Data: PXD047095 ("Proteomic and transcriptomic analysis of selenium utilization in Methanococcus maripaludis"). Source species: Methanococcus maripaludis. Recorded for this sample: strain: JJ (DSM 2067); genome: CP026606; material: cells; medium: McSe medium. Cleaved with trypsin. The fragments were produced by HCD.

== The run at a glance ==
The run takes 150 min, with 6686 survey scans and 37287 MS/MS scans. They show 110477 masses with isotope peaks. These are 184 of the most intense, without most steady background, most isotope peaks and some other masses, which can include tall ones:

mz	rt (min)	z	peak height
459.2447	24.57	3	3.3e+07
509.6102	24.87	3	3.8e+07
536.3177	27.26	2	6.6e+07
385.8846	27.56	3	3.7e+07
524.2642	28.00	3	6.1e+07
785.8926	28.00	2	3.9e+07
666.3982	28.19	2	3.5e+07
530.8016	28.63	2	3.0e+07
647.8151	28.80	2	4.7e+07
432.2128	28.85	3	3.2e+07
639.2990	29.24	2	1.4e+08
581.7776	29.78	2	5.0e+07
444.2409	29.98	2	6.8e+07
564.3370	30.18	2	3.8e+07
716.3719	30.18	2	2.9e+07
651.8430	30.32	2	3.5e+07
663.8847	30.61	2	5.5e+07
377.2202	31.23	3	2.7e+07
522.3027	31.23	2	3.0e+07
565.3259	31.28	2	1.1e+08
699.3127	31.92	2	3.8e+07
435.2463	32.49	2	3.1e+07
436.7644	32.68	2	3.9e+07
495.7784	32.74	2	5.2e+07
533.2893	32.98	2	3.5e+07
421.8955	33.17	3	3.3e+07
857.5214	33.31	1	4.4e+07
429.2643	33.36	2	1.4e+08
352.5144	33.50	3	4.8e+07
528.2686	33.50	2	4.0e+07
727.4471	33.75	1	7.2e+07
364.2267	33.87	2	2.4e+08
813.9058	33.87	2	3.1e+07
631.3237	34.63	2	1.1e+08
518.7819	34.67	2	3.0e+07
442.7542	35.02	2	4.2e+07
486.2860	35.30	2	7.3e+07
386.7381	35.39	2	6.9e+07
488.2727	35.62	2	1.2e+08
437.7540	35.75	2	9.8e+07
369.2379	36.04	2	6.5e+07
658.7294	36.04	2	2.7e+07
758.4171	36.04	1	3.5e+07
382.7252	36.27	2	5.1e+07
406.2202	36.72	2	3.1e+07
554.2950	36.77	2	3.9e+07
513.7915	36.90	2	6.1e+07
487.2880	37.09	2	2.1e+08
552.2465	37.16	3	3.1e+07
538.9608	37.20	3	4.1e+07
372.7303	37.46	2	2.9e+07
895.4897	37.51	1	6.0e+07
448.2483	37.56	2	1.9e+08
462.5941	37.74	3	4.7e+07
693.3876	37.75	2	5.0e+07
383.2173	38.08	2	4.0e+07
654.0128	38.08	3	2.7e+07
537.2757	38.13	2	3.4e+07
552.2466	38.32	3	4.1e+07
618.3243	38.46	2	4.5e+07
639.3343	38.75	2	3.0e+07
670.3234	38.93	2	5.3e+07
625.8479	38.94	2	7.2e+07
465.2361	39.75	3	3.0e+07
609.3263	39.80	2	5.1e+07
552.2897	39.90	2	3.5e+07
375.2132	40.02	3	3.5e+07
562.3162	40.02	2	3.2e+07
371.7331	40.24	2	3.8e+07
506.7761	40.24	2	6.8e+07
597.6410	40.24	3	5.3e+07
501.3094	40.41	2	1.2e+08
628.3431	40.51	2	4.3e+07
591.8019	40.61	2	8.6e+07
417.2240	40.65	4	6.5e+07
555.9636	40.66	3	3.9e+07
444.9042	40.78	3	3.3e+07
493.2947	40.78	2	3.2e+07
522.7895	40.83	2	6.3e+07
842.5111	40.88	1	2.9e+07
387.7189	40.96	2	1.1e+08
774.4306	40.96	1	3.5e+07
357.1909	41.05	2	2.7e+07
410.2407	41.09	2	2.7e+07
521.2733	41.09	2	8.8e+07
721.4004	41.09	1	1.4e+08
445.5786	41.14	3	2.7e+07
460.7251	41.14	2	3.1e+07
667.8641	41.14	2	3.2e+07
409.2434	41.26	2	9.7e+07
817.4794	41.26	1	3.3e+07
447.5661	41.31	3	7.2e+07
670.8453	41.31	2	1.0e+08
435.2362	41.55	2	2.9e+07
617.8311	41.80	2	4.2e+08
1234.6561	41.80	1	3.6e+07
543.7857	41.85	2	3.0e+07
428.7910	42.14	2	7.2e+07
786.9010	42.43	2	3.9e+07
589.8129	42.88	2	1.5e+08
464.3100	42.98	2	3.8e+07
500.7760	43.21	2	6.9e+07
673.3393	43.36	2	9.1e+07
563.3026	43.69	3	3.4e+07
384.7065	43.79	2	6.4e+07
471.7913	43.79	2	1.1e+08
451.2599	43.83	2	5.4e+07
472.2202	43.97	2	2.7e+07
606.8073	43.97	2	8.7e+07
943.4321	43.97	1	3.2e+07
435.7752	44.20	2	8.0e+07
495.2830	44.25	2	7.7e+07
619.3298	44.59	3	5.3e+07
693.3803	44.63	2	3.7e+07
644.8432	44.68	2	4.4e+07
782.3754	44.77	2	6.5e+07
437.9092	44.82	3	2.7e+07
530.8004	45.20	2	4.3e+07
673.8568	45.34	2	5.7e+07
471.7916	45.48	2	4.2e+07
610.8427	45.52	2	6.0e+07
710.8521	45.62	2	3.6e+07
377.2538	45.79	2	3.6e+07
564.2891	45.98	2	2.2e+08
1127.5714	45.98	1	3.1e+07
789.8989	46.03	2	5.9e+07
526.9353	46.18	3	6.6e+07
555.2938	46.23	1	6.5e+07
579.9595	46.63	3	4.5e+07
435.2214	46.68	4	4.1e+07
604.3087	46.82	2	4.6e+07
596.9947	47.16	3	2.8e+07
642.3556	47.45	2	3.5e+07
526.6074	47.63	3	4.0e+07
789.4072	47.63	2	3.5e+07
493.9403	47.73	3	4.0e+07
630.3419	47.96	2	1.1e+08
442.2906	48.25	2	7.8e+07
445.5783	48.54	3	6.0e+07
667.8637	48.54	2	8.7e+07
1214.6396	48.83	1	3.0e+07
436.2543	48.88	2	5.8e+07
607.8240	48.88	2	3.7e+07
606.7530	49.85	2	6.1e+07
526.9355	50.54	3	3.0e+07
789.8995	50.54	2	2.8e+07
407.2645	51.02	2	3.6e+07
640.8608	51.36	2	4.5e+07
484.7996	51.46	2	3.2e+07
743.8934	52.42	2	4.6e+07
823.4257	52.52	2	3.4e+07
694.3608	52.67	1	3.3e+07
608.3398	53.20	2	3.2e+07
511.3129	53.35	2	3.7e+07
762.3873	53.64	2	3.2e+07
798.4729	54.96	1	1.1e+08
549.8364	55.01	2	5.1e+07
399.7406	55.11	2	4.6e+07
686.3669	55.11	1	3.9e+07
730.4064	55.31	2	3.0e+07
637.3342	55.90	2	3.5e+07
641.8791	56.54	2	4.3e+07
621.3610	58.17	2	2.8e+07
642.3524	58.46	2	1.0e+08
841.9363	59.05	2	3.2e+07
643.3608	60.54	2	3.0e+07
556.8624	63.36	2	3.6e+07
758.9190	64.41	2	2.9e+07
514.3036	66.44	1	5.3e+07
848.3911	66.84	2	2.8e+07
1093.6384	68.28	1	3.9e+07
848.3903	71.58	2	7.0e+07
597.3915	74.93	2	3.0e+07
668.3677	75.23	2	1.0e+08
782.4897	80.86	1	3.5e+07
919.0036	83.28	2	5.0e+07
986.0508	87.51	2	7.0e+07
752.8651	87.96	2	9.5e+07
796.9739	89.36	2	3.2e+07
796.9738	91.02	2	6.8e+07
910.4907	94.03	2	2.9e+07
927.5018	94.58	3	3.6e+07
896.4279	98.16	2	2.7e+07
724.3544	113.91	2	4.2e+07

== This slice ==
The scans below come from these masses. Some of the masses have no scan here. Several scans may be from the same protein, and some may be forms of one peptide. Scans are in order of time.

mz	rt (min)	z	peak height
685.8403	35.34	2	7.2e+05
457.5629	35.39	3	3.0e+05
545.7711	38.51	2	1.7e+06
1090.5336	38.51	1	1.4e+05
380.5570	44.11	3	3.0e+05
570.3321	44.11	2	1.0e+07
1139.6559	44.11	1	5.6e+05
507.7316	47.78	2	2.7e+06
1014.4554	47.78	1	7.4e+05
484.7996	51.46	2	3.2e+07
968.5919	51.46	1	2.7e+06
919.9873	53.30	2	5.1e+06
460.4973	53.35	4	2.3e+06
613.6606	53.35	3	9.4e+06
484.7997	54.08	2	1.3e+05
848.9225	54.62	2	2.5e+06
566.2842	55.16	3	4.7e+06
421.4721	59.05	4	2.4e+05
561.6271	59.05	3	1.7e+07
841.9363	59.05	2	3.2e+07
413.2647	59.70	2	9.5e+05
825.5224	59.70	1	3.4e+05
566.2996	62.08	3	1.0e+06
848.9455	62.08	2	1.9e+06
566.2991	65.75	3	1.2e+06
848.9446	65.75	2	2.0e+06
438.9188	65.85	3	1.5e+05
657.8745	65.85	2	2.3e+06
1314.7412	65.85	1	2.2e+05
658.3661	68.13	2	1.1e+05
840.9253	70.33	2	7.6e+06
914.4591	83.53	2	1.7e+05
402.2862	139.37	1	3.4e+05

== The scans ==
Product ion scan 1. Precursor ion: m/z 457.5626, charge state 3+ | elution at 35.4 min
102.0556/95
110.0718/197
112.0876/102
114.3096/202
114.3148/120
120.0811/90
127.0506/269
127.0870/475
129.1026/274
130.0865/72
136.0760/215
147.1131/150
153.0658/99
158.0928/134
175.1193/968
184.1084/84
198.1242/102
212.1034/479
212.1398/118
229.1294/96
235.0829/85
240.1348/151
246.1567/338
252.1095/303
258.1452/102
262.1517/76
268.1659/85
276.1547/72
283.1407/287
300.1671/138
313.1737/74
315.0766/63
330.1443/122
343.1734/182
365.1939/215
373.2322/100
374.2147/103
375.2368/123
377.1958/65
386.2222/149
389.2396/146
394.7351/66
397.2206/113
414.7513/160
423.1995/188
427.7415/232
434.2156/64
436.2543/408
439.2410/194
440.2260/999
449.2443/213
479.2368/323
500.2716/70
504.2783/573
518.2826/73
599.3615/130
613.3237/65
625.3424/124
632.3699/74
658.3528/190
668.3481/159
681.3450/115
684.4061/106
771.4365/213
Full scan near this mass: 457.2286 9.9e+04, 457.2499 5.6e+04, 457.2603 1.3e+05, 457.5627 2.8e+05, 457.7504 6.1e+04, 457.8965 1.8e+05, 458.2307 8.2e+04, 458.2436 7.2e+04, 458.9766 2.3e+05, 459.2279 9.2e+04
Interpretation: NHLNPNYELEK (prob. 99%)
From: Methyl-coenzyme M reductase subunit gamma (mcrG, A0A2L1CBG2)
Interpreted peaks:
* 102.0556 = imm(E)
* 110.0718 = imm(H)
* 129.1026 = y1-H2O
* 130.0865 = y1-NH3
* 136.0760 = imm(Y)
* 147.1131 = y1
* 235.0829 = b2-NH3
* 252.1095 = b2
* 258.1452 = y2-H2O
* 276.1547 = y2
* 365.1939 = b3
* 389.2396 = y3
* 479.2368 = b4
* 500.2716 = y4-H2O
* 518.2826 = y4
* 681.3450 = y5

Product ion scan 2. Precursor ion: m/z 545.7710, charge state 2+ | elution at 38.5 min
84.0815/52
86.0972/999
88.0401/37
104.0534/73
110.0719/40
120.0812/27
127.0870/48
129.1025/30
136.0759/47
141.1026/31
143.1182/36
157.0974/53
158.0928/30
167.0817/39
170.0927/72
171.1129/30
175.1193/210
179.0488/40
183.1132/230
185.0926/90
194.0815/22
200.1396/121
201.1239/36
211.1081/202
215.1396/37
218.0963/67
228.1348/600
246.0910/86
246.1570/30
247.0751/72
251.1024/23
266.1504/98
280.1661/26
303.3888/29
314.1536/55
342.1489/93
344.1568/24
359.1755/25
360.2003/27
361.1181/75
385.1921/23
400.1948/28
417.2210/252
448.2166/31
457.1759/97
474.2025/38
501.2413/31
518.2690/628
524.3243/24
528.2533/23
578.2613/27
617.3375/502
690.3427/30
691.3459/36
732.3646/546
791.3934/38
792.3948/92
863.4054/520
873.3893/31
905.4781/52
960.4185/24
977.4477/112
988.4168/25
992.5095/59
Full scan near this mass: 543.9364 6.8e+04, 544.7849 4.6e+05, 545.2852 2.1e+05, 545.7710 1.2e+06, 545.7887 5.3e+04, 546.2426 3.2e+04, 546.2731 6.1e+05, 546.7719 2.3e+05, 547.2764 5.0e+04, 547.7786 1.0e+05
Interpretation: LNMDVTGNAR (prob. 99%)
From: TldD protein (HNP94_000239, A0A7J9PP27)
Interpreted peaks:
* 86.0972 = imm(L/I)
* 88.0401 = imm(D)
* 104.0534 = imm(M)
* 158.0928 = y1-NH3
* 175.1193 = y1
* 183.1132 = int. VT-H2O
* 200.1396 = a2
* 201.1239 = int. VT
* 211.1081 = b2-NH3
* 218.0963 = int. NM-CO
* 228.1348 = b2
* 246.0910 = int. NM
* 246.1570 = y2
* 247.0751 = int. MD
* 342.1489 = b3-NH3
* 344.1568 = int. TGNA
* 359.1755 = b3
* 360.2003 = y3
* 361.1181 = int. NMD
* 400.1948 = y4-NH3
* 417.2210 = y4
* 457.1759 = b4-NH3
* 474.2025 = b4
* 501.2413 = y5-NH3
* 518.2690 = y5
* 617.3375 = y6
* 732.3646 = y7
* 863.4054 = y8
* 960.4185 = y9-NH3
* 977.4477 = y9

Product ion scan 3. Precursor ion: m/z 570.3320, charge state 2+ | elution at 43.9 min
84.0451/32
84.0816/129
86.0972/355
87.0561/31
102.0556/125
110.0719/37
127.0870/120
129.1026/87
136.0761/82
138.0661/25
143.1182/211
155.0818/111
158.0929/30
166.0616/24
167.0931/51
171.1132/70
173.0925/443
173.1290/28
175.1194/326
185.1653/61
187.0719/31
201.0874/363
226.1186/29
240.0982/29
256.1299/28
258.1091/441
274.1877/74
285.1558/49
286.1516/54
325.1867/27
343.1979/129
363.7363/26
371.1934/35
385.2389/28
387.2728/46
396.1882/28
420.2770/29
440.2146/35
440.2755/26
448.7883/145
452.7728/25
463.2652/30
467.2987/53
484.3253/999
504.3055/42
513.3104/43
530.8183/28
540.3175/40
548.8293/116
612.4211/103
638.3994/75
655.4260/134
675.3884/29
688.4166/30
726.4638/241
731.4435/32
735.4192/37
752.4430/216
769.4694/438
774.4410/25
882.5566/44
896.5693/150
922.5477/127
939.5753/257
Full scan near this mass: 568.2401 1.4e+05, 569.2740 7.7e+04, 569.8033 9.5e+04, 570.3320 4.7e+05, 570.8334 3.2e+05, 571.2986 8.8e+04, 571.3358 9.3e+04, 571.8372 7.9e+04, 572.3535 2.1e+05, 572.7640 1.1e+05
Interpretation: AEGLNK(carb)PIVR (prob. 90%)
From: TldD protein (HNP94_000239, A0A7J9PP27)
Interpreted peaks:
* 84.0451 = imm(E-H2O)
* 86.0972 = imm(L/I)
* 87.0561 = imm(N)
* 102.0556 = imm(E)
* 143.1182 = int. GL-CO
* 158.0929 = y1-NH3
* 171.1132 = int. GL
* 173.0925 = a2
* 175.1194 = y1
* 187.0719 = int. EG
* 201.0874 = b2
* 240.0982 = b3-H2O
* 258.1091 = b3
* 274.1877 = y2
* 285.1558 = int. GLN
* 286.1516 = int. NK(carb)
* 343.1979 = a4
* 371.1934 = b4
* 385.2389 = y6^2+
* 387.2728 = y3
* 467.2987 = y4-NH3
* 484.3253 = y4
* 638.3994 = y5-NH3
* 655.4260 = y5
* 752.4430 = y6-NH3
* 769.4694 = y6
* 882.5566 = y7
* 922.5477 = y8-NH3
* 939.5753 = y8

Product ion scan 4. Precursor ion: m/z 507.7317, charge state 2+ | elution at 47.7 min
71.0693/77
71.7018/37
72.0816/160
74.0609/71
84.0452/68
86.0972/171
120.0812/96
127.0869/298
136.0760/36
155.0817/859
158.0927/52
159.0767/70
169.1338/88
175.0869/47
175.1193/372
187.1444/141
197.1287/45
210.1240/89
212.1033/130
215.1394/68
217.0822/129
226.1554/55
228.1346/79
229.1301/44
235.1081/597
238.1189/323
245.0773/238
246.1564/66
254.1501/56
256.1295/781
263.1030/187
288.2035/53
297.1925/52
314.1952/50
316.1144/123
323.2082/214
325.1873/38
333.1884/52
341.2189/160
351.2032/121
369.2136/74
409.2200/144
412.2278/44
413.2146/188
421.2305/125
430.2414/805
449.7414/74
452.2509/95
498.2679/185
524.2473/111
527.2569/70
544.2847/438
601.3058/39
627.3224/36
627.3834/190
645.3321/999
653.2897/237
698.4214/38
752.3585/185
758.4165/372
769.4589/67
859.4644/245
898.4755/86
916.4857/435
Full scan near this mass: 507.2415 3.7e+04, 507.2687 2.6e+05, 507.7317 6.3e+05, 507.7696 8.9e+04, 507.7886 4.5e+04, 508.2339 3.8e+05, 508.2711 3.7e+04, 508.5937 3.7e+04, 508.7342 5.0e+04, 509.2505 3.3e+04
Interpretation: DFVEDYAR (prob. 95%)
From: Methyl-coenzyme M reductase subunit gamma (mcrG, A0A2L1CBG2)
Interpreted peaks:
* 72.0816 = imm(V)
* 84.0452 = imm(E-H2O)
* 120.0812 = imm(F)
* 136.0760 = imm(Y)
* 158.0927 = y1-NH3
* 175.1193 = y1
* 229.1301 = y2-NH3
* 235.1081 = a2
* 246.1564 = y2
* 263.1030 = b2
* 409.2200 = y3
* 524.2473 = y4
* 653.2897 = y5
* 752.3585 = y6

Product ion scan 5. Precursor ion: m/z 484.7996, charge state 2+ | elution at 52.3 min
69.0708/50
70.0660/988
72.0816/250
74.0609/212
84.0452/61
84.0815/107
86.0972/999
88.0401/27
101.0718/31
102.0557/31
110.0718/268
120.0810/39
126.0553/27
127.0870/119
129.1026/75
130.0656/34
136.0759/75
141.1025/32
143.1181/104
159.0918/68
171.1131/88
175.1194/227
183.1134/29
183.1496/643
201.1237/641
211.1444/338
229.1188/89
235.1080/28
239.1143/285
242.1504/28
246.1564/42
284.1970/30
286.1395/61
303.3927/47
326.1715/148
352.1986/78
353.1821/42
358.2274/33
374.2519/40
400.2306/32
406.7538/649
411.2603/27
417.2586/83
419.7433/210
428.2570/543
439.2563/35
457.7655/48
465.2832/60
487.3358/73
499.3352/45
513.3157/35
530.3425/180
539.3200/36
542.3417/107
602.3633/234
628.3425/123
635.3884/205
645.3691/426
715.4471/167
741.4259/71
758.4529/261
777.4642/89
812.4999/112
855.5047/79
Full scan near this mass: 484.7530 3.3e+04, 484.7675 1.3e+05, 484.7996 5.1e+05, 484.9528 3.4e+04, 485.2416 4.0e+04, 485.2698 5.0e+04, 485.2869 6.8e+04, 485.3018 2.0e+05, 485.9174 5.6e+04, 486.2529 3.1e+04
Interpretation: IPLDIK(carb)AR (prob. 90%)
From: Iron-sulfur cluster carrier protein (MMP0704, Q6LZC5)
Interpreted peaks:
* 70.0660 = imm(P)
* 86.0972 = imm(L/I)
* 88.0401 = imm(D)
* 175.1194 = y1
* 183.1496 = a2
* 201.1237 = int. LD-CO
* 211.1444 = b2
* 229.1188 = int. LD
* 246.1564 = y2
* 326.1715 = int. PLD
* 400.2306 = y3-NH3
* 411.2603 = a4
* 417.2586 = y3
* 419.7433 = y7-NH3^2+
* 428.2570 = y7^2+
* 439.2563 = b4
* 513.3157 = y4-NH3
* 530.3425 = y4
* 628.3425 = y5-NH3
* 645.3691 = y5
* 741.4259 = y6-NH3
* 758.4529 = y6
* 855.5047 = y7

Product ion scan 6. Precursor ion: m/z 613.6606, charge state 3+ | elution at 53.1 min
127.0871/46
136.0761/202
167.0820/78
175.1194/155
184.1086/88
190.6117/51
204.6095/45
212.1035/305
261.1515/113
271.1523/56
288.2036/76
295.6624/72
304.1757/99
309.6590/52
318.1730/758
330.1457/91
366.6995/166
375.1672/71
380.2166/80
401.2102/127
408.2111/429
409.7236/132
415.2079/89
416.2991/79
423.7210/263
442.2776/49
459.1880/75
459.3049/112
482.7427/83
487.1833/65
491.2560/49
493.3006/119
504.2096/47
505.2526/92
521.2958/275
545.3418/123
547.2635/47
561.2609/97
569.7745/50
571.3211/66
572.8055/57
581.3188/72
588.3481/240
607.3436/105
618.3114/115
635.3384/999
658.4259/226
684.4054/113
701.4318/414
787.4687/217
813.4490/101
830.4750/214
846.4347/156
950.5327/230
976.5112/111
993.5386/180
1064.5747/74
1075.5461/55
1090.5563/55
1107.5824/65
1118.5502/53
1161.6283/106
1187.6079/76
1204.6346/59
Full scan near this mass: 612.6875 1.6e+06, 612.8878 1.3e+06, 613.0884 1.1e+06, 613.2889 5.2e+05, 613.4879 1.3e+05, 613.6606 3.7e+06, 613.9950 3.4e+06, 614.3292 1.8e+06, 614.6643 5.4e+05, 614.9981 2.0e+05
Interpretation: RNHLNPNYELEK(carb)LR (prob. 90%)
From: Methyl-coenzyme M reductase subunit gamma (mcrG, A0A2L1CBG2)
Interpreted peaks:
* 136.0761 = imm(Y)
* 175.1194 = y1
* 184.1086 = int. NP-CO
* 204.6095 = b3^2+
* 212.1035 = int. NP
* 261.1515 = b4^2+
* 271.1523 = b2
* 288.2036 = y2
* 309.6590 = b5-NH3^2+
* 318.1730 = b5^2+
* 366.6995 = b6^2+
* 375.1672 = int. PNY
* 380.2166 = a3
* 408.2111 = b3
* 415.2079 = b7-NH3^2+
* 423.7210 = b7^2+
* 442.2776 = y3-NH3
* 459.3049 = y3
* 493.3006 = a4
* 504.2096 = int. PNYE
* 505.2526 = b8^2+
* 521.2958 = b4
* 561.2609 = b9-NH3^2+
* 569.7745 = b9^2+
* 571.3211 = y4-NH3
* 588.3481 = y4
* 607.3436 = a5
* 618.3114 = b5-NH3
* 635.3384 = b5
* 684.4054 = y5-NH3
* 701.4318 = y5
* 813.4490 = y6-NH3
* 830.4750 = y6
* 846.4347 = b7
* 976.5112 = y7-NH3
* 993.5386 = y7
* 1090.5563 = y8-NH3
* 1107.5824 = y8
* 1187.6079 = y9-NH3
* 1204.6346 = y9

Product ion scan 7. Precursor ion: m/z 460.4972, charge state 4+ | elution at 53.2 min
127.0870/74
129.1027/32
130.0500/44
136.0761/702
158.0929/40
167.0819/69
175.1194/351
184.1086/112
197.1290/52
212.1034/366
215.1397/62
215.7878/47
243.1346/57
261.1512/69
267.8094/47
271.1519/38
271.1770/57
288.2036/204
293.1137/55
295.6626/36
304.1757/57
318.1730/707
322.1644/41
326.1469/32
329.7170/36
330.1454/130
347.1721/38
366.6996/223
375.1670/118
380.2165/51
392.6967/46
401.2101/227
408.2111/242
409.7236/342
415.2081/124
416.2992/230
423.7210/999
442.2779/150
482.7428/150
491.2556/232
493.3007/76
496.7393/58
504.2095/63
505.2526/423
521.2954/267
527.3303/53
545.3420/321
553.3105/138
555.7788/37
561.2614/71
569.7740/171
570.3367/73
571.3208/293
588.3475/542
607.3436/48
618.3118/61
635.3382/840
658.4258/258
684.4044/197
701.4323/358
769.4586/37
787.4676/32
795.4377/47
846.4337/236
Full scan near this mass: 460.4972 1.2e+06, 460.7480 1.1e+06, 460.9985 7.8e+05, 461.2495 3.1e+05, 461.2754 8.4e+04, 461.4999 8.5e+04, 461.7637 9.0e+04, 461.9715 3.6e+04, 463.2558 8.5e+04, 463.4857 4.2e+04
Same neutral mass as scan 6, in a different charge state and at about the same time. The peaks in common include that scan's b7, b7^2+, b8^2+, b9^2+, y1, y2, y4 and y5.
Interpretation: RNHLNPNYELEK(carb)LR (prob. 90%)
From: Methyl-coenzyme M reductase subunit gamma (mcrG, A0A2L1CBG2)
Interpreted peaks:
* 136.0761 = imm(Y)
* 158.0929 = y1-NH3
* 175.1194 = y1
* 184.1086 = int. NP-CO
* 212.1034 = int. NP
* 215.1397 = int. EL-CO
* 243.1346 = int. EL
* 261.1512 = b4^2+
* 271.1519 = b2
* 271.1770 = y2-NH3
* 288.2036 = y2
* 293.1137 = int. YE
* 318.1730 = b5^2+
* 326.1469 = int. NPN
* 366.6996 = b6^2+
* 375.1670 = int. PNY
* 380.2165 = a3
* 408.2111 = b3
* 415.2081 = b7-NH3^2+
* 423.7210 = b7^2+
* 442.2779 = y3-NH3
* 493.3007 = a4
* 496.7393 = b8-NH3^2+
* 504.2095 = int. PNYE
* 505.2526 = b8^2+
* 521.2954 = b4
* 561.2614 = b9-NH3^2+
* 569.7740 = b9^2+
* 570.3367 = y4-H2O
* 571.3208 = y4-NH3
* 588.3475 = y4
* 607.3436 = a5
* 618.3118 = b5-NH3
* 635.3382 = b5
* 684.4044 = y5-NH3
* 701.4323 = y5
* 846.4337 = b7

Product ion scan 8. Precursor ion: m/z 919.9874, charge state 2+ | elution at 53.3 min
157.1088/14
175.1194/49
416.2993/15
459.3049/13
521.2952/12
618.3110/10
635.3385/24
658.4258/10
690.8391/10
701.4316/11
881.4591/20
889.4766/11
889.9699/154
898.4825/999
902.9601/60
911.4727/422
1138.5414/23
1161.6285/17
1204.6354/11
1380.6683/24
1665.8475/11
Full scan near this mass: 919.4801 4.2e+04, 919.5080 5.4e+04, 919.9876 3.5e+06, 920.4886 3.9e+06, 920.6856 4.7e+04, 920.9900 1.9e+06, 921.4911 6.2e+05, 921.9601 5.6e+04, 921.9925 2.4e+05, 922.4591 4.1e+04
Interpretation: RNHLNPNYELEK(carb)LR (prob. 40%); else other (prob. 60%)
From: Methyl-coenzyme M reductase subunit gamma (mcrG, A0A2L1CBG2), if the peptide is right
Interpreted peaks:
* 157.1088 = y1-H2O
* 175.1194 = y1
* 459.3049 = y3
* 521.2952 = b4
* 618.3110 = b5-NH3
* 635.3385 = b5
* 690.8391 = b11^2+
* 701.4316 = y5
* 911.4727 = parent-NH3^2+
* 1138.5414 = b9
* 1204.6354 = y9
* 1380.6683 = b11
* 1665.8475 = y13-NH3

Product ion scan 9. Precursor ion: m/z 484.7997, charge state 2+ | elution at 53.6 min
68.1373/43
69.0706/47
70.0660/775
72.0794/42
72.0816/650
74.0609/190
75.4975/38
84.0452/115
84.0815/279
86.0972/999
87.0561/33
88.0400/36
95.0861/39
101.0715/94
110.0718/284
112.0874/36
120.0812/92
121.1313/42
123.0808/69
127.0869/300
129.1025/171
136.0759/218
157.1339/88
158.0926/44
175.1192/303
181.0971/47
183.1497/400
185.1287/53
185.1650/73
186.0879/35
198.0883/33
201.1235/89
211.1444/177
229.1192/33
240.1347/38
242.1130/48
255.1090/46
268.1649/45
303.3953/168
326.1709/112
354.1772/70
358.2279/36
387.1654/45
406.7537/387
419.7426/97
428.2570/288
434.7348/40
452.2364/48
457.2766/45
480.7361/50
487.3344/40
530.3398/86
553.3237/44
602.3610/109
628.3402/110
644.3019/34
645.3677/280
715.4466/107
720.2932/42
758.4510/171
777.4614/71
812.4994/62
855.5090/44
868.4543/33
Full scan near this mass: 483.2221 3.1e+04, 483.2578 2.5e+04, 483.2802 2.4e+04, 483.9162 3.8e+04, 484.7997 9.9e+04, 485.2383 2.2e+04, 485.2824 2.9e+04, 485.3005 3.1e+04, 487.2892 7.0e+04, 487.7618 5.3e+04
The same precursor as scan 5. The peaks in common include scan 5's b2, y1, y4, y5, y6, y7 and y7^2+.
Interpretation: IPLDIK(carb)AR (prob. 85%); else other (prob. 15%)
From: Iron-sulfur cluster carrier protein (MMP0704, Q6LZC5)
Interpreted peaks:
* 70.0660 = imm(P)
* 86.0972 = imm(L/I)
* 88.0400 = imm(D)
* 112.0874 = imm(R-NH3)
* 158.0926 = y1-NH3
* 175.1192 = y1
* 183.1497 = a2
* 201.1235 = int. LD-CO
* 211.1444 = b2
* 229.1192 = int. LD
* 326.1709 = int. PLD
* 419.7426 = y7-NH3^2+
* 428.2570 = y7^2+
* 530.3398 = y4
* 628.3402 = y5-NH3
* 645.3677 = y5
* 758.4510 = y6
* 855.5090 = y7

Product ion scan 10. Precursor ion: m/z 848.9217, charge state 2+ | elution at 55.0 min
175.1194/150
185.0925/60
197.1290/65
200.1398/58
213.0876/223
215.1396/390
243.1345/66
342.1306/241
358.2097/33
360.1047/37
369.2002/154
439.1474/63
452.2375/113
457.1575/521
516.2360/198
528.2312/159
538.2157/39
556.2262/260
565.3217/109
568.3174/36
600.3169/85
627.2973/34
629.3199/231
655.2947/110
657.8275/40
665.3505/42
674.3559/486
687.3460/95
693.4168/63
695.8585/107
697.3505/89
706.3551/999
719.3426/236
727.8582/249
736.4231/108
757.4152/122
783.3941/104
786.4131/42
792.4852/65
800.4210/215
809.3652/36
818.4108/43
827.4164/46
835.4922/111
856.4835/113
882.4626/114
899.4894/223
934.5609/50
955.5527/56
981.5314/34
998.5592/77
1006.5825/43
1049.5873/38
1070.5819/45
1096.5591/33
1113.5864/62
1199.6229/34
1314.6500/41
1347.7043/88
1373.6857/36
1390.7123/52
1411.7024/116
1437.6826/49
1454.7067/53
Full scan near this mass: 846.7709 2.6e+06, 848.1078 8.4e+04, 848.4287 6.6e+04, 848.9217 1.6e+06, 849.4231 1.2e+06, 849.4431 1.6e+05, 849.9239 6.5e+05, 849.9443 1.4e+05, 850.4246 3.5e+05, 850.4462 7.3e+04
Interpretation: none found

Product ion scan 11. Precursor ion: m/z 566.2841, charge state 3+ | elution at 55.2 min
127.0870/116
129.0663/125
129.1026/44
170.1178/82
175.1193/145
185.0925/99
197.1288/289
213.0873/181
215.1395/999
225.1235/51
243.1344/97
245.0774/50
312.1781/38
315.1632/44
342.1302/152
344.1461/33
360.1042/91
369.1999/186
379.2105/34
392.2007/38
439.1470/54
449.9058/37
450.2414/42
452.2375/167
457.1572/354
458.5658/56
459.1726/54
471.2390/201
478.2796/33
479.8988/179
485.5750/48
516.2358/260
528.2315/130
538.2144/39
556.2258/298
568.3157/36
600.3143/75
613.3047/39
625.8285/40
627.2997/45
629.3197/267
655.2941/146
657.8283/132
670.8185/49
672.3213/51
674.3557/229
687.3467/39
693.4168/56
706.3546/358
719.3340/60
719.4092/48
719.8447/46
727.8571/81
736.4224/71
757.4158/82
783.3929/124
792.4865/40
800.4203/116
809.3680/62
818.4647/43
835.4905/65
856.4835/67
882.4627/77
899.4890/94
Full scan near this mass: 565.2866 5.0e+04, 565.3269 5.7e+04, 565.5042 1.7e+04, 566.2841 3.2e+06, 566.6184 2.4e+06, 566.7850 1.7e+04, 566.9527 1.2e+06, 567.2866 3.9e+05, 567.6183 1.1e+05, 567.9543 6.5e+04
Interpretation: unidentified

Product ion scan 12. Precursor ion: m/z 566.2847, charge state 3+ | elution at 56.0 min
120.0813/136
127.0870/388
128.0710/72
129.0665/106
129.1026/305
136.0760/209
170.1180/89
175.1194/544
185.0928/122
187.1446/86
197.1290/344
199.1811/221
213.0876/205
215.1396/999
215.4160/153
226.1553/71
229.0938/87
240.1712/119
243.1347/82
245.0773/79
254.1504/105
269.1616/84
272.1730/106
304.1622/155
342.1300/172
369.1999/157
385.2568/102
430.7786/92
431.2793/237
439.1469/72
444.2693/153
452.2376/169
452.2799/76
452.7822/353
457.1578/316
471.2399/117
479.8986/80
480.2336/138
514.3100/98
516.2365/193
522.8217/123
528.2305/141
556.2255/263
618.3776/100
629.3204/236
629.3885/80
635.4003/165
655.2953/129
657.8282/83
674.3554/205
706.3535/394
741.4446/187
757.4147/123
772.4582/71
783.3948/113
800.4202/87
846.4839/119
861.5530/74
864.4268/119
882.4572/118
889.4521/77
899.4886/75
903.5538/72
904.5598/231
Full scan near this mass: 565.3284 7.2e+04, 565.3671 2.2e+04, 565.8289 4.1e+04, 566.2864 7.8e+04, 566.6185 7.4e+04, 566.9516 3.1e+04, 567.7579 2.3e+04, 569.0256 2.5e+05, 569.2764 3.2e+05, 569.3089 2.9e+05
Interpretation: EIPDEDVVK(carb)IM(ox)GHR (prob. 75%); else (carb)-EIPDEDVVKIM(ox)GHR (prob. 10%); else other (prob. 15%)
The site of the modification is ambiguous.
From: Methyl-coenzyme M reductase subunit gamma (mcrG, A0A2L1CBG2)
Interpreted peaks (best match):
* 175.1194 = y1
* 215.1396 = a2
* 243.1347 = b2
* 342.1300 = int. PDE
* 369.1999 = y3
* 452.2376 = y4-CH4SO
* 457.1578 = int. PDED
* 516.2365 = y4
* 556.2255 = int. PDEDV
* 629.3204 = y5
* 655.2953 = int. PDEDVV
* 783.3948 = y6-NH3
* 800.4202 = y6
* 882.4572 = y7-NH3
* 899.4886 = y7

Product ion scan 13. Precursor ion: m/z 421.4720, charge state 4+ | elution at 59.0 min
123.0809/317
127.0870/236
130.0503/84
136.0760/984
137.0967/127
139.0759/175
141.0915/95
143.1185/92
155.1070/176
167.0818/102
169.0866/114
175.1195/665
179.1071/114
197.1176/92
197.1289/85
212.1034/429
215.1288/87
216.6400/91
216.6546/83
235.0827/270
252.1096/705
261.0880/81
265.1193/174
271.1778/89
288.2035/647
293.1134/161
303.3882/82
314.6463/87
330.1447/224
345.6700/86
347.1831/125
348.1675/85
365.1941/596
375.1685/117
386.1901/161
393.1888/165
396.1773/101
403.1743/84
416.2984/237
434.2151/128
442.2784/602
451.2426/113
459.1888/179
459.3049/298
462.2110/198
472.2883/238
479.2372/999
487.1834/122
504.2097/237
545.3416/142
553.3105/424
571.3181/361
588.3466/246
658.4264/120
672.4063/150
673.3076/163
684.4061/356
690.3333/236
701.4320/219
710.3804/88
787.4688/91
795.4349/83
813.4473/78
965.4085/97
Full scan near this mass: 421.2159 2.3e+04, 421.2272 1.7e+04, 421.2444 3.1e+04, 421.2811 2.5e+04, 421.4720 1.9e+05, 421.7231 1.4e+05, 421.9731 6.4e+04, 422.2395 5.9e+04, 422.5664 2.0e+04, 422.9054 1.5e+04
Against scan 7, the neutral mass is about 156.10 Da lighter. Shared peaks include that scan's y1, y2, y4 and y5. Shifted by that mass, divided by the ion's charge: scan 7's b3 to 252.1096 (b2 here), b4 to 365.1941 (b3 here), b5 to 479.2372 (b4 here), b7 to 690.3333 (b6 here), b7^2+ to 345.6700 (b6^2+ here).
Interpretation: NHLNPNYELEK(carb)LR (prob. 90%)
From: Methyl-coenzyme M reductase subunit gamma (mcrG, A0A2L1CBG2)
Interpreted peaks:
* 136.0760 = imm(Y)
* 175.1195 = y1
* 212.1034 = int. NP
* 235.0827 = b2-NH3
* 252.1096 = b2
* 265.1193 = int. YE-CO
* 271.1778 = y2-NH3
* 288.2035 = y2
* 293.1134 = int. YE
* 345.6700 = b6^2+
* 347.1831 = b3-H2O
* 348.1675 = b3-NH3
* 365.1941 = b3
* 375.1685 = int. PNY
* 442.2784 = y3-NH3
* 451.2426 = a4
* 459.3049 = y3
* 462.2110 = b4-NH3
* 479.2372 = b4
* 504.2097 = int. PNYE
* 571.3181 = y4-NH3
* 588.3466 = y4
* 673.3076 = b6-NH3
* 684.4061 = y5-NH3
* 690.3333 = b6
* 701.4320 = y5
* 813.4473 = y6-NH3
* 965.4085 = b8-NH3

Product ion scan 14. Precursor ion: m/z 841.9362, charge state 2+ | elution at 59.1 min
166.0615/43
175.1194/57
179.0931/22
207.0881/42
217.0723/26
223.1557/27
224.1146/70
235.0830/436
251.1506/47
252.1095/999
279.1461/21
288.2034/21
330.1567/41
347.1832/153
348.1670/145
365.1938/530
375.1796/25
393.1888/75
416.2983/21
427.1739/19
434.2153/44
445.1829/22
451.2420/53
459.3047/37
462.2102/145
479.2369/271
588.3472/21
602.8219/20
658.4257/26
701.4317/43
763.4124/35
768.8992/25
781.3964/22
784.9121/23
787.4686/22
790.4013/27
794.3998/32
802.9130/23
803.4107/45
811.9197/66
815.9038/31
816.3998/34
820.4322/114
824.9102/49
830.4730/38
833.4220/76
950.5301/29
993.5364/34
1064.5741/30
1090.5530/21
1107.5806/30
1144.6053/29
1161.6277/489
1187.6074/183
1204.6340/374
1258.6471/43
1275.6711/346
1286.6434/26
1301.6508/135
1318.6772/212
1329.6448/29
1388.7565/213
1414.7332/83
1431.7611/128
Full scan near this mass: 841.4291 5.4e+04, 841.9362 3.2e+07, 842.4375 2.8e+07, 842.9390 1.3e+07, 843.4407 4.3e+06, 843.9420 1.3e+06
The same neutral mass as scan 13, at another charge and at about the same time. The peaks in common include scan 13's b2, b3, b4, y1, y2, y3, y4 and y5.
Interpretation: NHLNPNYELEK(carb)LR (prob. 85%); else other (prob. 15%)
From: Methyl-coenzyme M reductase subunit gamma (mcrG, A0A2L1CBG2)
Interpreted peaks:
* 175.1194 = y1
* 223.1557 = int. HL-CO
* 224.1146 = a2
* 235.0830 = b2-NH3
* 251.1506 = int. HL
* 252.1095 = b2
* 288.2034 = y2
* 347.1832 = b3-H2O
* 348.1670 = b3-NH3
* 365.1938 = b3
* 451.2420 = a4
* 459.3047 = y3
* 462.2102 = b4-NH3
* 479.2369 = b4
* 588.3472 = y4
* 602.8219 = y9^2+
* 701.4317 = y5
* 784.9121 = y12^2+
* 830.4730 = y6
* 833.4220 = parent-NH3^2+
* 993.5364 = y7
* 1090.5530 = y8-NH3
* 1107.5806 = y8
* 1187.6074 = y9-NH3
* 1204.6340 = y9
* 1301.6508 = y10-NH3
* 1318.6772 = y10
* 1414.7332 = y11-NH3
* 1431.7611 = y11

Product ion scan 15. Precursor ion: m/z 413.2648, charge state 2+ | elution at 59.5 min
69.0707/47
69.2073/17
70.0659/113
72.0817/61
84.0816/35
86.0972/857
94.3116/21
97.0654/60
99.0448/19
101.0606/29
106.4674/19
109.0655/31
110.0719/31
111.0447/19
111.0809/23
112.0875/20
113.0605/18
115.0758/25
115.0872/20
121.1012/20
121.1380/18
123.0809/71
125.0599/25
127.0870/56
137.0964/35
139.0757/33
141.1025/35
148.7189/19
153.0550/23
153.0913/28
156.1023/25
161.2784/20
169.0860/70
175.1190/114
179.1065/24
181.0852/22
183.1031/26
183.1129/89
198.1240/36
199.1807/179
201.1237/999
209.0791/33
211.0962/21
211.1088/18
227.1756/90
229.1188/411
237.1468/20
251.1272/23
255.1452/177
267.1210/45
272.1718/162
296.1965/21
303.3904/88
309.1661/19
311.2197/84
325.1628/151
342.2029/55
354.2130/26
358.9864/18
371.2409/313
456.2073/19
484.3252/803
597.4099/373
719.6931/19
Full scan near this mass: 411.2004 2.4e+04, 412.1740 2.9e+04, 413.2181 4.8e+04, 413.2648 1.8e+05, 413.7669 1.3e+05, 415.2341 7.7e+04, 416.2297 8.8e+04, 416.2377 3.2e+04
Interpretation: DLIIVPR (prob. 99%)
From: Flavin prenyltransferase UbiX (ubiX, A0A7J9S4G3)
Interpreted peaks:
* 70.0659 = imm(P)
* 72.0817 = imm(V)
* 86.0972 = imm(L/I)
* 112.0875 = imm(R-NH3)
* 175.1190 = y1
* 199.1807 = int. LI-CO
* 201.1237 = a2
* 211.1088 = b2-H2O
* 227.1756 = int. LI
* 229.1188 = b2
* 255.1452 = y2-NH3
* 272.1718 = y2
* 342.2029 = b3
* 354.2130 = y3-NH3
* 371.2409 = y3
* 484.3252 = y4
* 597.4099 = y5

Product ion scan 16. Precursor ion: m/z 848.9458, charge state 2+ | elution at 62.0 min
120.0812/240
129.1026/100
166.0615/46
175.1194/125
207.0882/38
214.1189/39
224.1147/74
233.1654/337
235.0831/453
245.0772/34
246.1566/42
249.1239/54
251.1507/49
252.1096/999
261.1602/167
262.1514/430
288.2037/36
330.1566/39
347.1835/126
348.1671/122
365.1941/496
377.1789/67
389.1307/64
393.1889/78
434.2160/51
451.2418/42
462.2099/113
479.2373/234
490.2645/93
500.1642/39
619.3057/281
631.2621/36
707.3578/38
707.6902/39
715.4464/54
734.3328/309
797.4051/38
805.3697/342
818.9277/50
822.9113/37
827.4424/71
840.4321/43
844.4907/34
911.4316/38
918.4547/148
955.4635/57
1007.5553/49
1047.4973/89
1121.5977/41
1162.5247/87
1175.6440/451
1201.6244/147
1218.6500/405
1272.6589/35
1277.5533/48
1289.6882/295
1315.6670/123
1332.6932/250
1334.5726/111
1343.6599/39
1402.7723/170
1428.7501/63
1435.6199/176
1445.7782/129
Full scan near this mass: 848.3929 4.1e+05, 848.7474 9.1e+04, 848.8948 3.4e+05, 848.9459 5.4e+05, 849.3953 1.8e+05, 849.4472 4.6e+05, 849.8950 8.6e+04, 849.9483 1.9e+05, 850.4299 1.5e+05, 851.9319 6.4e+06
Interpretation: NHLNPNYELE(cam)KLR (prob. 40%); else NHLNPNYELEK(cam)LR (prob. 35%); else other (prob. 25%)
The site of the modification is ambiguous.
From: Methyl-coenzyme M reductase subunit gamma (mcrG, A0A2L1CBG2), if the peptide is right
Interpreted peaks (best match):
* 175.1194 = y1
* 224.1147 = a2
* 235.0831 = b2-NH3
* 251.1507 = int. HL
* 252.1096 = b2
* 288.2037 = y2
* 347.1835 = b3-H2O
* 348.1671 = b3-NH3
* 365.1941 = b3
* 451.2418 = a4
* 462.2099 = b4-NH3
* 479.2373 = b4
* 715.4464 = y5
* 840.4321 = parent-NH3^2+
* 844.4907 = y6
* 1007.5553 = y7
* 1121.5977 = y8
* 1201.6244 = y9-NH3
* 1218.6500 = y9
* 1315.6670 = y10-NH3
* 1332.6932 = y10
* 1428.7501 = y11-NH3
* 1445.7782 = y11

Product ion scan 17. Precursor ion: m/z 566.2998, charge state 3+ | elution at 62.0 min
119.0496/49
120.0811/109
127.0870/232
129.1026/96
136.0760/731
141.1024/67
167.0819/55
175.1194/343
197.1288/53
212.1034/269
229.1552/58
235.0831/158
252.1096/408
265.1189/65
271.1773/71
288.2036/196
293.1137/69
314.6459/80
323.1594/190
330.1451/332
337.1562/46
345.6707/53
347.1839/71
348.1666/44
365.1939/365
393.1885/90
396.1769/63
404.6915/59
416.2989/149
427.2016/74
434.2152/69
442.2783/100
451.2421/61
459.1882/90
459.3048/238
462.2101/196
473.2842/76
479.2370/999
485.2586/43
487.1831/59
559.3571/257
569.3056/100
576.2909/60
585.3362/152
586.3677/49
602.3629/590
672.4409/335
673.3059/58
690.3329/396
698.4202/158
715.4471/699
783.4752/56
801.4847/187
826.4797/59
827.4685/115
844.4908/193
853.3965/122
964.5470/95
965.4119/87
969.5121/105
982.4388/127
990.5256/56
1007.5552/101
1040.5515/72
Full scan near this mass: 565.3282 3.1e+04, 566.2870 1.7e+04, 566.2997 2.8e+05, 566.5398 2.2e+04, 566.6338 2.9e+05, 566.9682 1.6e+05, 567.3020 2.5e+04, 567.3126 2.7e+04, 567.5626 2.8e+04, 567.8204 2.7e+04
Relative to scan 13, this peptide measures about 14.02 Da heavier. Shared peaks include scan 13's b2, b3, b4, b6, b6^2+, y1 and y2. Moved by the same mass: that scan's y4 to 602.3629, y5 to 715.4471.
Interpretation: NHLNPNYELE(cam)KLR (prob. 75%); else other (prob. 25%)
From: Methyl-coenzyme M reductase subunit gamma (mcrG, A0A2L1CBG2), if the peptide is right
Interpreted peaks:
* 136.0760 = imm(Y)
* 175.1194 = y1
* 212.1034 = int. NP
* 235.0831 = b2-NH3
* 252.1096 = b2
* 265.1189 = int. YE-CO
* 271.1773 = y2-NH3
* 288.2036 = y2
* 293.1137 = int. YE
* 337.1562 = b6-NH3^2+
* 345.6707 = b6^2+
* 347.1839 = b3-H2O
* 348.1666 = b3-NH3
* 365.1939 = b3
* 416.2989 = y3
* 427.2016 = b7^2+
* 451.2421 = a4
* 462.2101 = b4-NH3
* 479.2370 = b4
* 576.2909 = b5
* 585.3362 = y4-NH3
* 602.3629 = y4
* 673.3059 = b6-NH3
* 690.3329 = b6
* 698.4202 = y5-NH3
* 715.4471 = y5
* 826.4797 = y6-H2O
* 827.4685 = y6-NH3
* 844.4908 = y6
* 853.3965 = b7
* 965.4119 = b8-NH3
* 982.4388 = b8
* 990.5256 = y7-NH3
* 1007.5552 = y7

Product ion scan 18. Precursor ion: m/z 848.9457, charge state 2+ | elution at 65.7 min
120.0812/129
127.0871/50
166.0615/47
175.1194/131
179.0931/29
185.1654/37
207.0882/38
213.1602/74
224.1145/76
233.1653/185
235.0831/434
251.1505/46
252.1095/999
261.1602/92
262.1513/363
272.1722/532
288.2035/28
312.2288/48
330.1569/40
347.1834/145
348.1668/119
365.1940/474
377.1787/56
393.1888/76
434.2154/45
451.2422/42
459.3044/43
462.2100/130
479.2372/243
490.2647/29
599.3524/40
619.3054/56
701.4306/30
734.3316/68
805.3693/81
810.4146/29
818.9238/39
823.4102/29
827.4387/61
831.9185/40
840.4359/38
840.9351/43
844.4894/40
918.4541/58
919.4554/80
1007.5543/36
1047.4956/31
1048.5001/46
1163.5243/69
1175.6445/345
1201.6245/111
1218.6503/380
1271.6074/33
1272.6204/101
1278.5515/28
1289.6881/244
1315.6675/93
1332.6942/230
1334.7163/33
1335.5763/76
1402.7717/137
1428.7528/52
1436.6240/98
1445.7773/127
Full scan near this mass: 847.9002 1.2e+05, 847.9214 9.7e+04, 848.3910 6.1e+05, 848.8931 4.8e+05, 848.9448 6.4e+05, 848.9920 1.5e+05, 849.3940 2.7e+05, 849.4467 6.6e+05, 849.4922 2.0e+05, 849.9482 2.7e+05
Interpretation: NHLNPNYE(cam)LEKLR (prob. 25%); else NHLNPNYELE(cam)KLR (prob. 25%); else NHLNPNYELEK(cam)LR (prob. 20%); else other (prob. 30%)
The site of the modification is ambiguous.
From: Methyl-coenzyme M reductase subunit gamma (mcrG, A0A2L1CBG2), if the peptide is right
Interpreted peaks (best match):
* 175.1194 = y1
* 224.1145 = a2
* 235.0831 = b2-NH3
* 251.1505 = int. HL
* 252.1095 = b2
* 288.2035 = y2
* 347.1834 = b3-H2O
* 348.1668 = b3-NH3
* 365.1940 = b3
* 451.2422 = a4
* 462.2100 = b4-NH3
* 479.2372 = b4
* 840.4359 = parent-NH3^2+
* 840.9351 = parent-NH3^2+ isotope
* 844.4894 = y6
* 1007.5543 = y7
* 1201.6245 = y9-NH3
* 1218.6503 = y9
* 1315.6675 = y10-NH3
* 1332.6942 = y10
* 1428.7528 = y11-NH3
* 1445.7773 = y11

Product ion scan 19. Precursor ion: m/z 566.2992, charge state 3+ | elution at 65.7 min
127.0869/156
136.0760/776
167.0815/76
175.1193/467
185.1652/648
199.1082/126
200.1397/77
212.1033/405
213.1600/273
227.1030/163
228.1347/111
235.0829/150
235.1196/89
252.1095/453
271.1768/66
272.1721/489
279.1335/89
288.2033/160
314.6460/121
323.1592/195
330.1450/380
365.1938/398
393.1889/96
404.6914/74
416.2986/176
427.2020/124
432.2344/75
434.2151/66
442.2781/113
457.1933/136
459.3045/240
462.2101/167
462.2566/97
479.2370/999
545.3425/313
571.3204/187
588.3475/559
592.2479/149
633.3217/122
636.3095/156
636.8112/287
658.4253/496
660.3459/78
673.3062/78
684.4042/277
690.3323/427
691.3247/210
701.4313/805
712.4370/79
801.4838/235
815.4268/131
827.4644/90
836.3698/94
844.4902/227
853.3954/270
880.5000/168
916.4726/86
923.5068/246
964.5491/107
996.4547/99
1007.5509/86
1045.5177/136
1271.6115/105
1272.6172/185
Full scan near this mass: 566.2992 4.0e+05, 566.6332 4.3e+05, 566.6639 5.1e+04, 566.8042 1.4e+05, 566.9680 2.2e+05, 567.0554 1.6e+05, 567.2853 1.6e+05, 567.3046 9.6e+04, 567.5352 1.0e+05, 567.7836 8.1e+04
Compared with scan 13, this peptide measures about 14.02 Da heavier. Recurring here: that scan's b2, b3, b4, b6, y1 and y2.
Interpretation: NHLNPNYE(cam)LEKLR (prob. 90%)
From: Methyl-coenzyme M reductase subunit gamma (mcrG, A0A2L1CBG2)
Interpreted peaks:
* 136.0760 = imm(Y)
* 175.1193 = y1
* 200.1397 = y3-NH3^2+
* 212.1033 = int. NP
* 228.1347 = int. LN
* 235.0829 = b2-NH3
* 252.1095 = b2
* 271.1768 = y2-NH3
* 288.2033 = y2
* 365.1938 = b3
* 416.2986 = y3
* 427.2020 = b7^2+
* 462.2101 = b4-NH3
* 479.2370 = b4
* 545.3425 = y4
* 658.4253 = y5
* 673.3062 = b6-NH3
* 690.3323 = b6
* 827.4644 = y6-NH3
* 836.3698 = b7-NH3
* 844.4902 = y6
* 853.3954 = b7
* 1007.5509 = y7

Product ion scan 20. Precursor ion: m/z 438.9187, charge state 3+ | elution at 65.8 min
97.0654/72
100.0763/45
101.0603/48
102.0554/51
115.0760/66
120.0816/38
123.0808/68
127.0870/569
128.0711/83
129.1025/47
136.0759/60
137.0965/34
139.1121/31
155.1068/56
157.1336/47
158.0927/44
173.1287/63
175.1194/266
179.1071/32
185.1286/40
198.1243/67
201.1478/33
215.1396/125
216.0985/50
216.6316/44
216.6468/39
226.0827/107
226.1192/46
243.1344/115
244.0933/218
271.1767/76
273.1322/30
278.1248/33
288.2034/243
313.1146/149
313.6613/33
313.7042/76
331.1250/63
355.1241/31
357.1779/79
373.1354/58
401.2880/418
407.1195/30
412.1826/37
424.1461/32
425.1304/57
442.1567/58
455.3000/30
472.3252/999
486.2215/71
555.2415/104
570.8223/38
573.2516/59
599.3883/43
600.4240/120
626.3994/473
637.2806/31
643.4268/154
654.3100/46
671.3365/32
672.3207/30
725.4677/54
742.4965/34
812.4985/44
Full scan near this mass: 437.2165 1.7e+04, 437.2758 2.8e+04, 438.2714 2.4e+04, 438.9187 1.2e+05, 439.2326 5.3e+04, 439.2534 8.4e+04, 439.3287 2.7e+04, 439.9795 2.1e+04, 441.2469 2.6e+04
Interpretation: IENESVK(carb)ALLR (prob. 90%)
From: TldD protein (HNP94_000239, A0A7J9PP27)
Interpreted peaks:
* 102.0554 = imm(E)
* 157.1336 = int. AL-CO
* 158.0927 = y1-NH3
* 175.1194 = y1
* 185.1286 = int. AL
* 201.1478 = y3^2+
* 215.1396 = a2
* 216.0985 = int. EN-CO
* 226.0827 = int. EN-H2O
* 243.1344 = b2
* 244.0933 = int. EN
* 271.1767 = y2-NH3
* 288.2034 = y2
* 313.1146 = int. NES-H2O
* 313.7042 = y5-NH3^2+
* 331.1250 = int. NES
* 355.1241 = int. ENE-H2O
* 357.1779 = b3
* 373.1354 = int. ENE
* 401.2880 = y3
* 455.3000 = y4-NH3
* 472.3252 = y4
* 486.2215 = b4
* 555.2415 = b5-H2O
* 570.8223 = b10^2+
* 573.2516 = b5
* 626.3994 = y5-NH3
* 643.4268 = y5
* 654.3100 = b6-H2O
* 672.3207 = b6
* 725.4677 = y6-NH3
* 742.4965 = y6
* 812.4985 = y7-NH3

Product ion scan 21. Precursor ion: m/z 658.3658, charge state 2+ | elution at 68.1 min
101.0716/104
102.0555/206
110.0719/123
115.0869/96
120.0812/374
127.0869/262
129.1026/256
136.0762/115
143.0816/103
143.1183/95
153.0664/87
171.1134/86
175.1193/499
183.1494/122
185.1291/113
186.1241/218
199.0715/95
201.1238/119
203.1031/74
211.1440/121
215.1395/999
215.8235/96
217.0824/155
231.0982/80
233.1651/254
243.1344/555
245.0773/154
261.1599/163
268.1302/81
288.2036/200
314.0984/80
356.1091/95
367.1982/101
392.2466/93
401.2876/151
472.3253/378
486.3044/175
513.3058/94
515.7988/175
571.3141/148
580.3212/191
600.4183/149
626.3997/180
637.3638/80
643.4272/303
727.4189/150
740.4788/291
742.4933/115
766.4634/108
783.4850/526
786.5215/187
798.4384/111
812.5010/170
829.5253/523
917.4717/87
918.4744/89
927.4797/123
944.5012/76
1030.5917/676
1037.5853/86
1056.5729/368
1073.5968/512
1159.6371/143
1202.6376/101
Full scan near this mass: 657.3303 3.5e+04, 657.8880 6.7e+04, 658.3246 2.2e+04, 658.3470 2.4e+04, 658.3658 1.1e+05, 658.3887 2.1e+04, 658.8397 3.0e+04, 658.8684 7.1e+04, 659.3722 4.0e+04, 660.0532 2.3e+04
Against scan 20, this peptide measures about 0.98 Da heavier. Shared peaks include scan 20's b2, y1, y2, y3 and y4. Moved by the same mass, divided by the ion's charge: that scan's b10^2+ to 571.3141.
Interpretation: IENE(co2)SVKALLR (prob. 90%)
From: TldD protein (HNP94_000239, A0A7J9PP27)
Interpreted peaks:
* 102.0555 = imm(E)
* 175.1193 = y1
* 215.1395 = a2
* 243.1344 = b2
* 288.2036 = y2
* 401.2876 = y3
* 472.3253 = y4
* 571.3141 = b10^2+
* 600.4183 = y5
* 786.5215 = y7
* 1056.5729 = y9-NH3
* 1073.5968 = y9
* 1202.6376 = y10

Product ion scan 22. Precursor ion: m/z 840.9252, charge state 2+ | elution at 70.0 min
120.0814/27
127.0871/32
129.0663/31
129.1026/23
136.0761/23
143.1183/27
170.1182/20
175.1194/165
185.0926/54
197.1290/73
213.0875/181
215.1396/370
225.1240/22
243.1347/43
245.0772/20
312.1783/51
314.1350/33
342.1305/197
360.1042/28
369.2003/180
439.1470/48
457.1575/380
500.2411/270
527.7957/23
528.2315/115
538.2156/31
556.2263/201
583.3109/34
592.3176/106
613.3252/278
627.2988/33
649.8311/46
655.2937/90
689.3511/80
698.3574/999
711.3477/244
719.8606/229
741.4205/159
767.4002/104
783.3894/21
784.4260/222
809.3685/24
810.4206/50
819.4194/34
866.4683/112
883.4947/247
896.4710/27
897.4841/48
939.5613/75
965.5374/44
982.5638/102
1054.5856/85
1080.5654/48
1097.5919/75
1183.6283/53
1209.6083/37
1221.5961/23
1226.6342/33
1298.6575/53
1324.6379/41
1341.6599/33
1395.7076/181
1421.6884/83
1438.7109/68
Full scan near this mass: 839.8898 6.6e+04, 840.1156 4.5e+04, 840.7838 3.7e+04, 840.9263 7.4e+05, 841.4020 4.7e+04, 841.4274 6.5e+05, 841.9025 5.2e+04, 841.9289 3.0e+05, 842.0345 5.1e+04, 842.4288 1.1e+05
Interpretation: none found

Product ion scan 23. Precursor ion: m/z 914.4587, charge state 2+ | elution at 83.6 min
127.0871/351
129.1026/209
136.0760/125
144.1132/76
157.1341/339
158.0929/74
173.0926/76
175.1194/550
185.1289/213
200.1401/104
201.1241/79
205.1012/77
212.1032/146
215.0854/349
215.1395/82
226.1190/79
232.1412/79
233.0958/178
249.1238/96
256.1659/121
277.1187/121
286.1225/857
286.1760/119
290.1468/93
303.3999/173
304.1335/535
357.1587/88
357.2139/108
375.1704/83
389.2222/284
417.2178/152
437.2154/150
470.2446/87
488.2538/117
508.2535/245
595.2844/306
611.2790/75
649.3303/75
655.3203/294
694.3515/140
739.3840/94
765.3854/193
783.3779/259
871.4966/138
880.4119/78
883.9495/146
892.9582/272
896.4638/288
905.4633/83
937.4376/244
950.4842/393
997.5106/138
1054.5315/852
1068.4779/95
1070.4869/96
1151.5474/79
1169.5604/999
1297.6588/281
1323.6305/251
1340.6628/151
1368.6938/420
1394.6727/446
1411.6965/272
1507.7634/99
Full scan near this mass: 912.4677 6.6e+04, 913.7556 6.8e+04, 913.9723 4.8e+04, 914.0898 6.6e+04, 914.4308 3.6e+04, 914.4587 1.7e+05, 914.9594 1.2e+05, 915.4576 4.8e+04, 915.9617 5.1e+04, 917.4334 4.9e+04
Interpretation: MTAIAK(carb)DGTLQFAFDR (prob. 90%)
From: TldD protein (HNP94_000239, A0A7J9PP27)
Interpreted peaks:
* 157.1341 = int. AI-CO
* 158.0929 = y1-NH3
* 173.0926 = int. TA
* 175.1194 = y1
* 185.1289 = int. AI
* 205.1012 = a2
* 215.0854 = b2-H2O
* 215.1395 = int. TL
* 233.0958 = b2
* 256.1659 = int. AIA
* 286.1225 = b3-H2O
* 286.1760 = int. TAI
* 290.1468 = y2
* 304.1335 = b3
* 357.2139 = int. TAIA
* 389.2222 = a4
* 417.2178 = b4
* 437.2154 = y3
* 470.2446 = b5-H2O
* 488.2538 = b5
* 508.2535 = y4
* 655.3203 = y5
* 783.3779 = y6
* 896.4638 = y7
* 997.5106 = y8
* 1054.5315 = y9
* 1151.5474 = y10-H2O
* 1169.5604 = y10
* 1323.6305 = y11-NH3
* 1340.6628 = y11
* 1394.6727 = y12-NH3
* 1411.6965 = y12
* 1507.7634 = y13-NH3

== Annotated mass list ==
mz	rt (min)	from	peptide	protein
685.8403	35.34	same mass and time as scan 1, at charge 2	NHLNPNYELEK	mcrG
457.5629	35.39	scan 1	NHLNPNYELEK	mcrG
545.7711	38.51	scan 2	LNMDVTGNAR	TldD protein (A0A7J9PP27)
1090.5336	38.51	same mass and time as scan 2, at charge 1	LNMDVTGNAR	TldD protein (A0A7J9PP27)
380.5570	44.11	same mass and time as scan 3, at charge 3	AEGLNK(carb)PIVR	TldD protein (A0A7J9PP27)
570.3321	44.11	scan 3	AEGLNK(carb)PIVR	TldD protein (A0A7J9PP27)
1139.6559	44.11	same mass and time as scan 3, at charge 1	AEGLNK(carb)PIVR	TldD protein (A0A7J9PP27)
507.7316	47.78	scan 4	DFVEDYAR	mcrG
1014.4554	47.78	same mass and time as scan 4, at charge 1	DFVEDYAR	mcrG
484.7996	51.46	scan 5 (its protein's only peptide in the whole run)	IPLDIK(carb)AR	MMP0704 (rests on one peptide)
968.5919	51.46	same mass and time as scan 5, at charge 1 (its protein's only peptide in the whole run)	IPLDIK(carb)AR	MMP0704 (rests on one peptide)
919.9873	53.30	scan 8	RNHLNPNYELEK(carb)LR (only a guess)	mcrG, if the peptide is right
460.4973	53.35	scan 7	RNHLNPNYELEK(carb)LR	mcrG
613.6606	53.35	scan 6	RNHLNPNYELEK(carb)LR	mcrG
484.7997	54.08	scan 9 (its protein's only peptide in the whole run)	IPLDIK(carb)AR	MMP0704 (rests on one peptide)
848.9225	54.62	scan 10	no label	-
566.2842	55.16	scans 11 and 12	EIPDEDVVK(carb)IM(ox)GHR (site uncertain)	mcrG
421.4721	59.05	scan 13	NHLNPNYELEK(carb)LR	mcrG
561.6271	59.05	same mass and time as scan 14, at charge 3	NHLNPNYELEK(carb)LR	mcrG
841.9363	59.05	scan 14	NHLNPNYELEK(carb)LR	mcrG
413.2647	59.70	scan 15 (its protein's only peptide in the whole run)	DLIIVPR	ubiX (rests on one peptide)
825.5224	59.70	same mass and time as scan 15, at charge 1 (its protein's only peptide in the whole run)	DLIIVPR	ubiX (rests on one peptide)
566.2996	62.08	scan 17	NHLNPNYELE(cam)KLR (uncertain)	mcrG, if the peptide is right
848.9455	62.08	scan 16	NHLNPNYELE(cam)KLR (only a guess)	mcrG, if the peptide is right
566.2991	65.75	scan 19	NHLNPNYE(cam)LEKLR	mcrG
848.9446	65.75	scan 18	NHLNPNYE(cam)LEKLR (only a guess)	mcrG, if the peptide is right
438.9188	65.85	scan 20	IENESVK(carb)ALLR	TldD protein (A0A7J9PP27)
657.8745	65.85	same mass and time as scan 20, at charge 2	IENESVK(carb)ALLR	TldD protein (A0A7J9PP27)
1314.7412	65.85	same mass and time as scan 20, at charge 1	IENESVK(carb)ALLR	TldD protein (A0A7J9PP27)
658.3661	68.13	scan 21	IENE(co2)SVKALLR	TldD protein (A0A7J9PP27)
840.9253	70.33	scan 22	no label	-
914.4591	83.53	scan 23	MTAIAK(carb)DGTLQFAFDR	TldD protein (A0A7J9PP27)
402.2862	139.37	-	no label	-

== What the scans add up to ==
- Scans 1, 4, 6, 7, 12, 13, 14 and 19: 5 peptides of Methyl-coenzyme M reductase subunit gamma (mcrG, A0A2L1CBG2). These scans cover residues 19-46 and 63-70 of its 260 residues. Scans 8, 16, 17 and 18 may belong here too.
- Scans 2, 3, 20, 21 and 23: 4 peptides of TldD protein (HNP94_000239, A0A7J9PP27). These scans cover residues 167-193 and 326-345 of its 458 residues.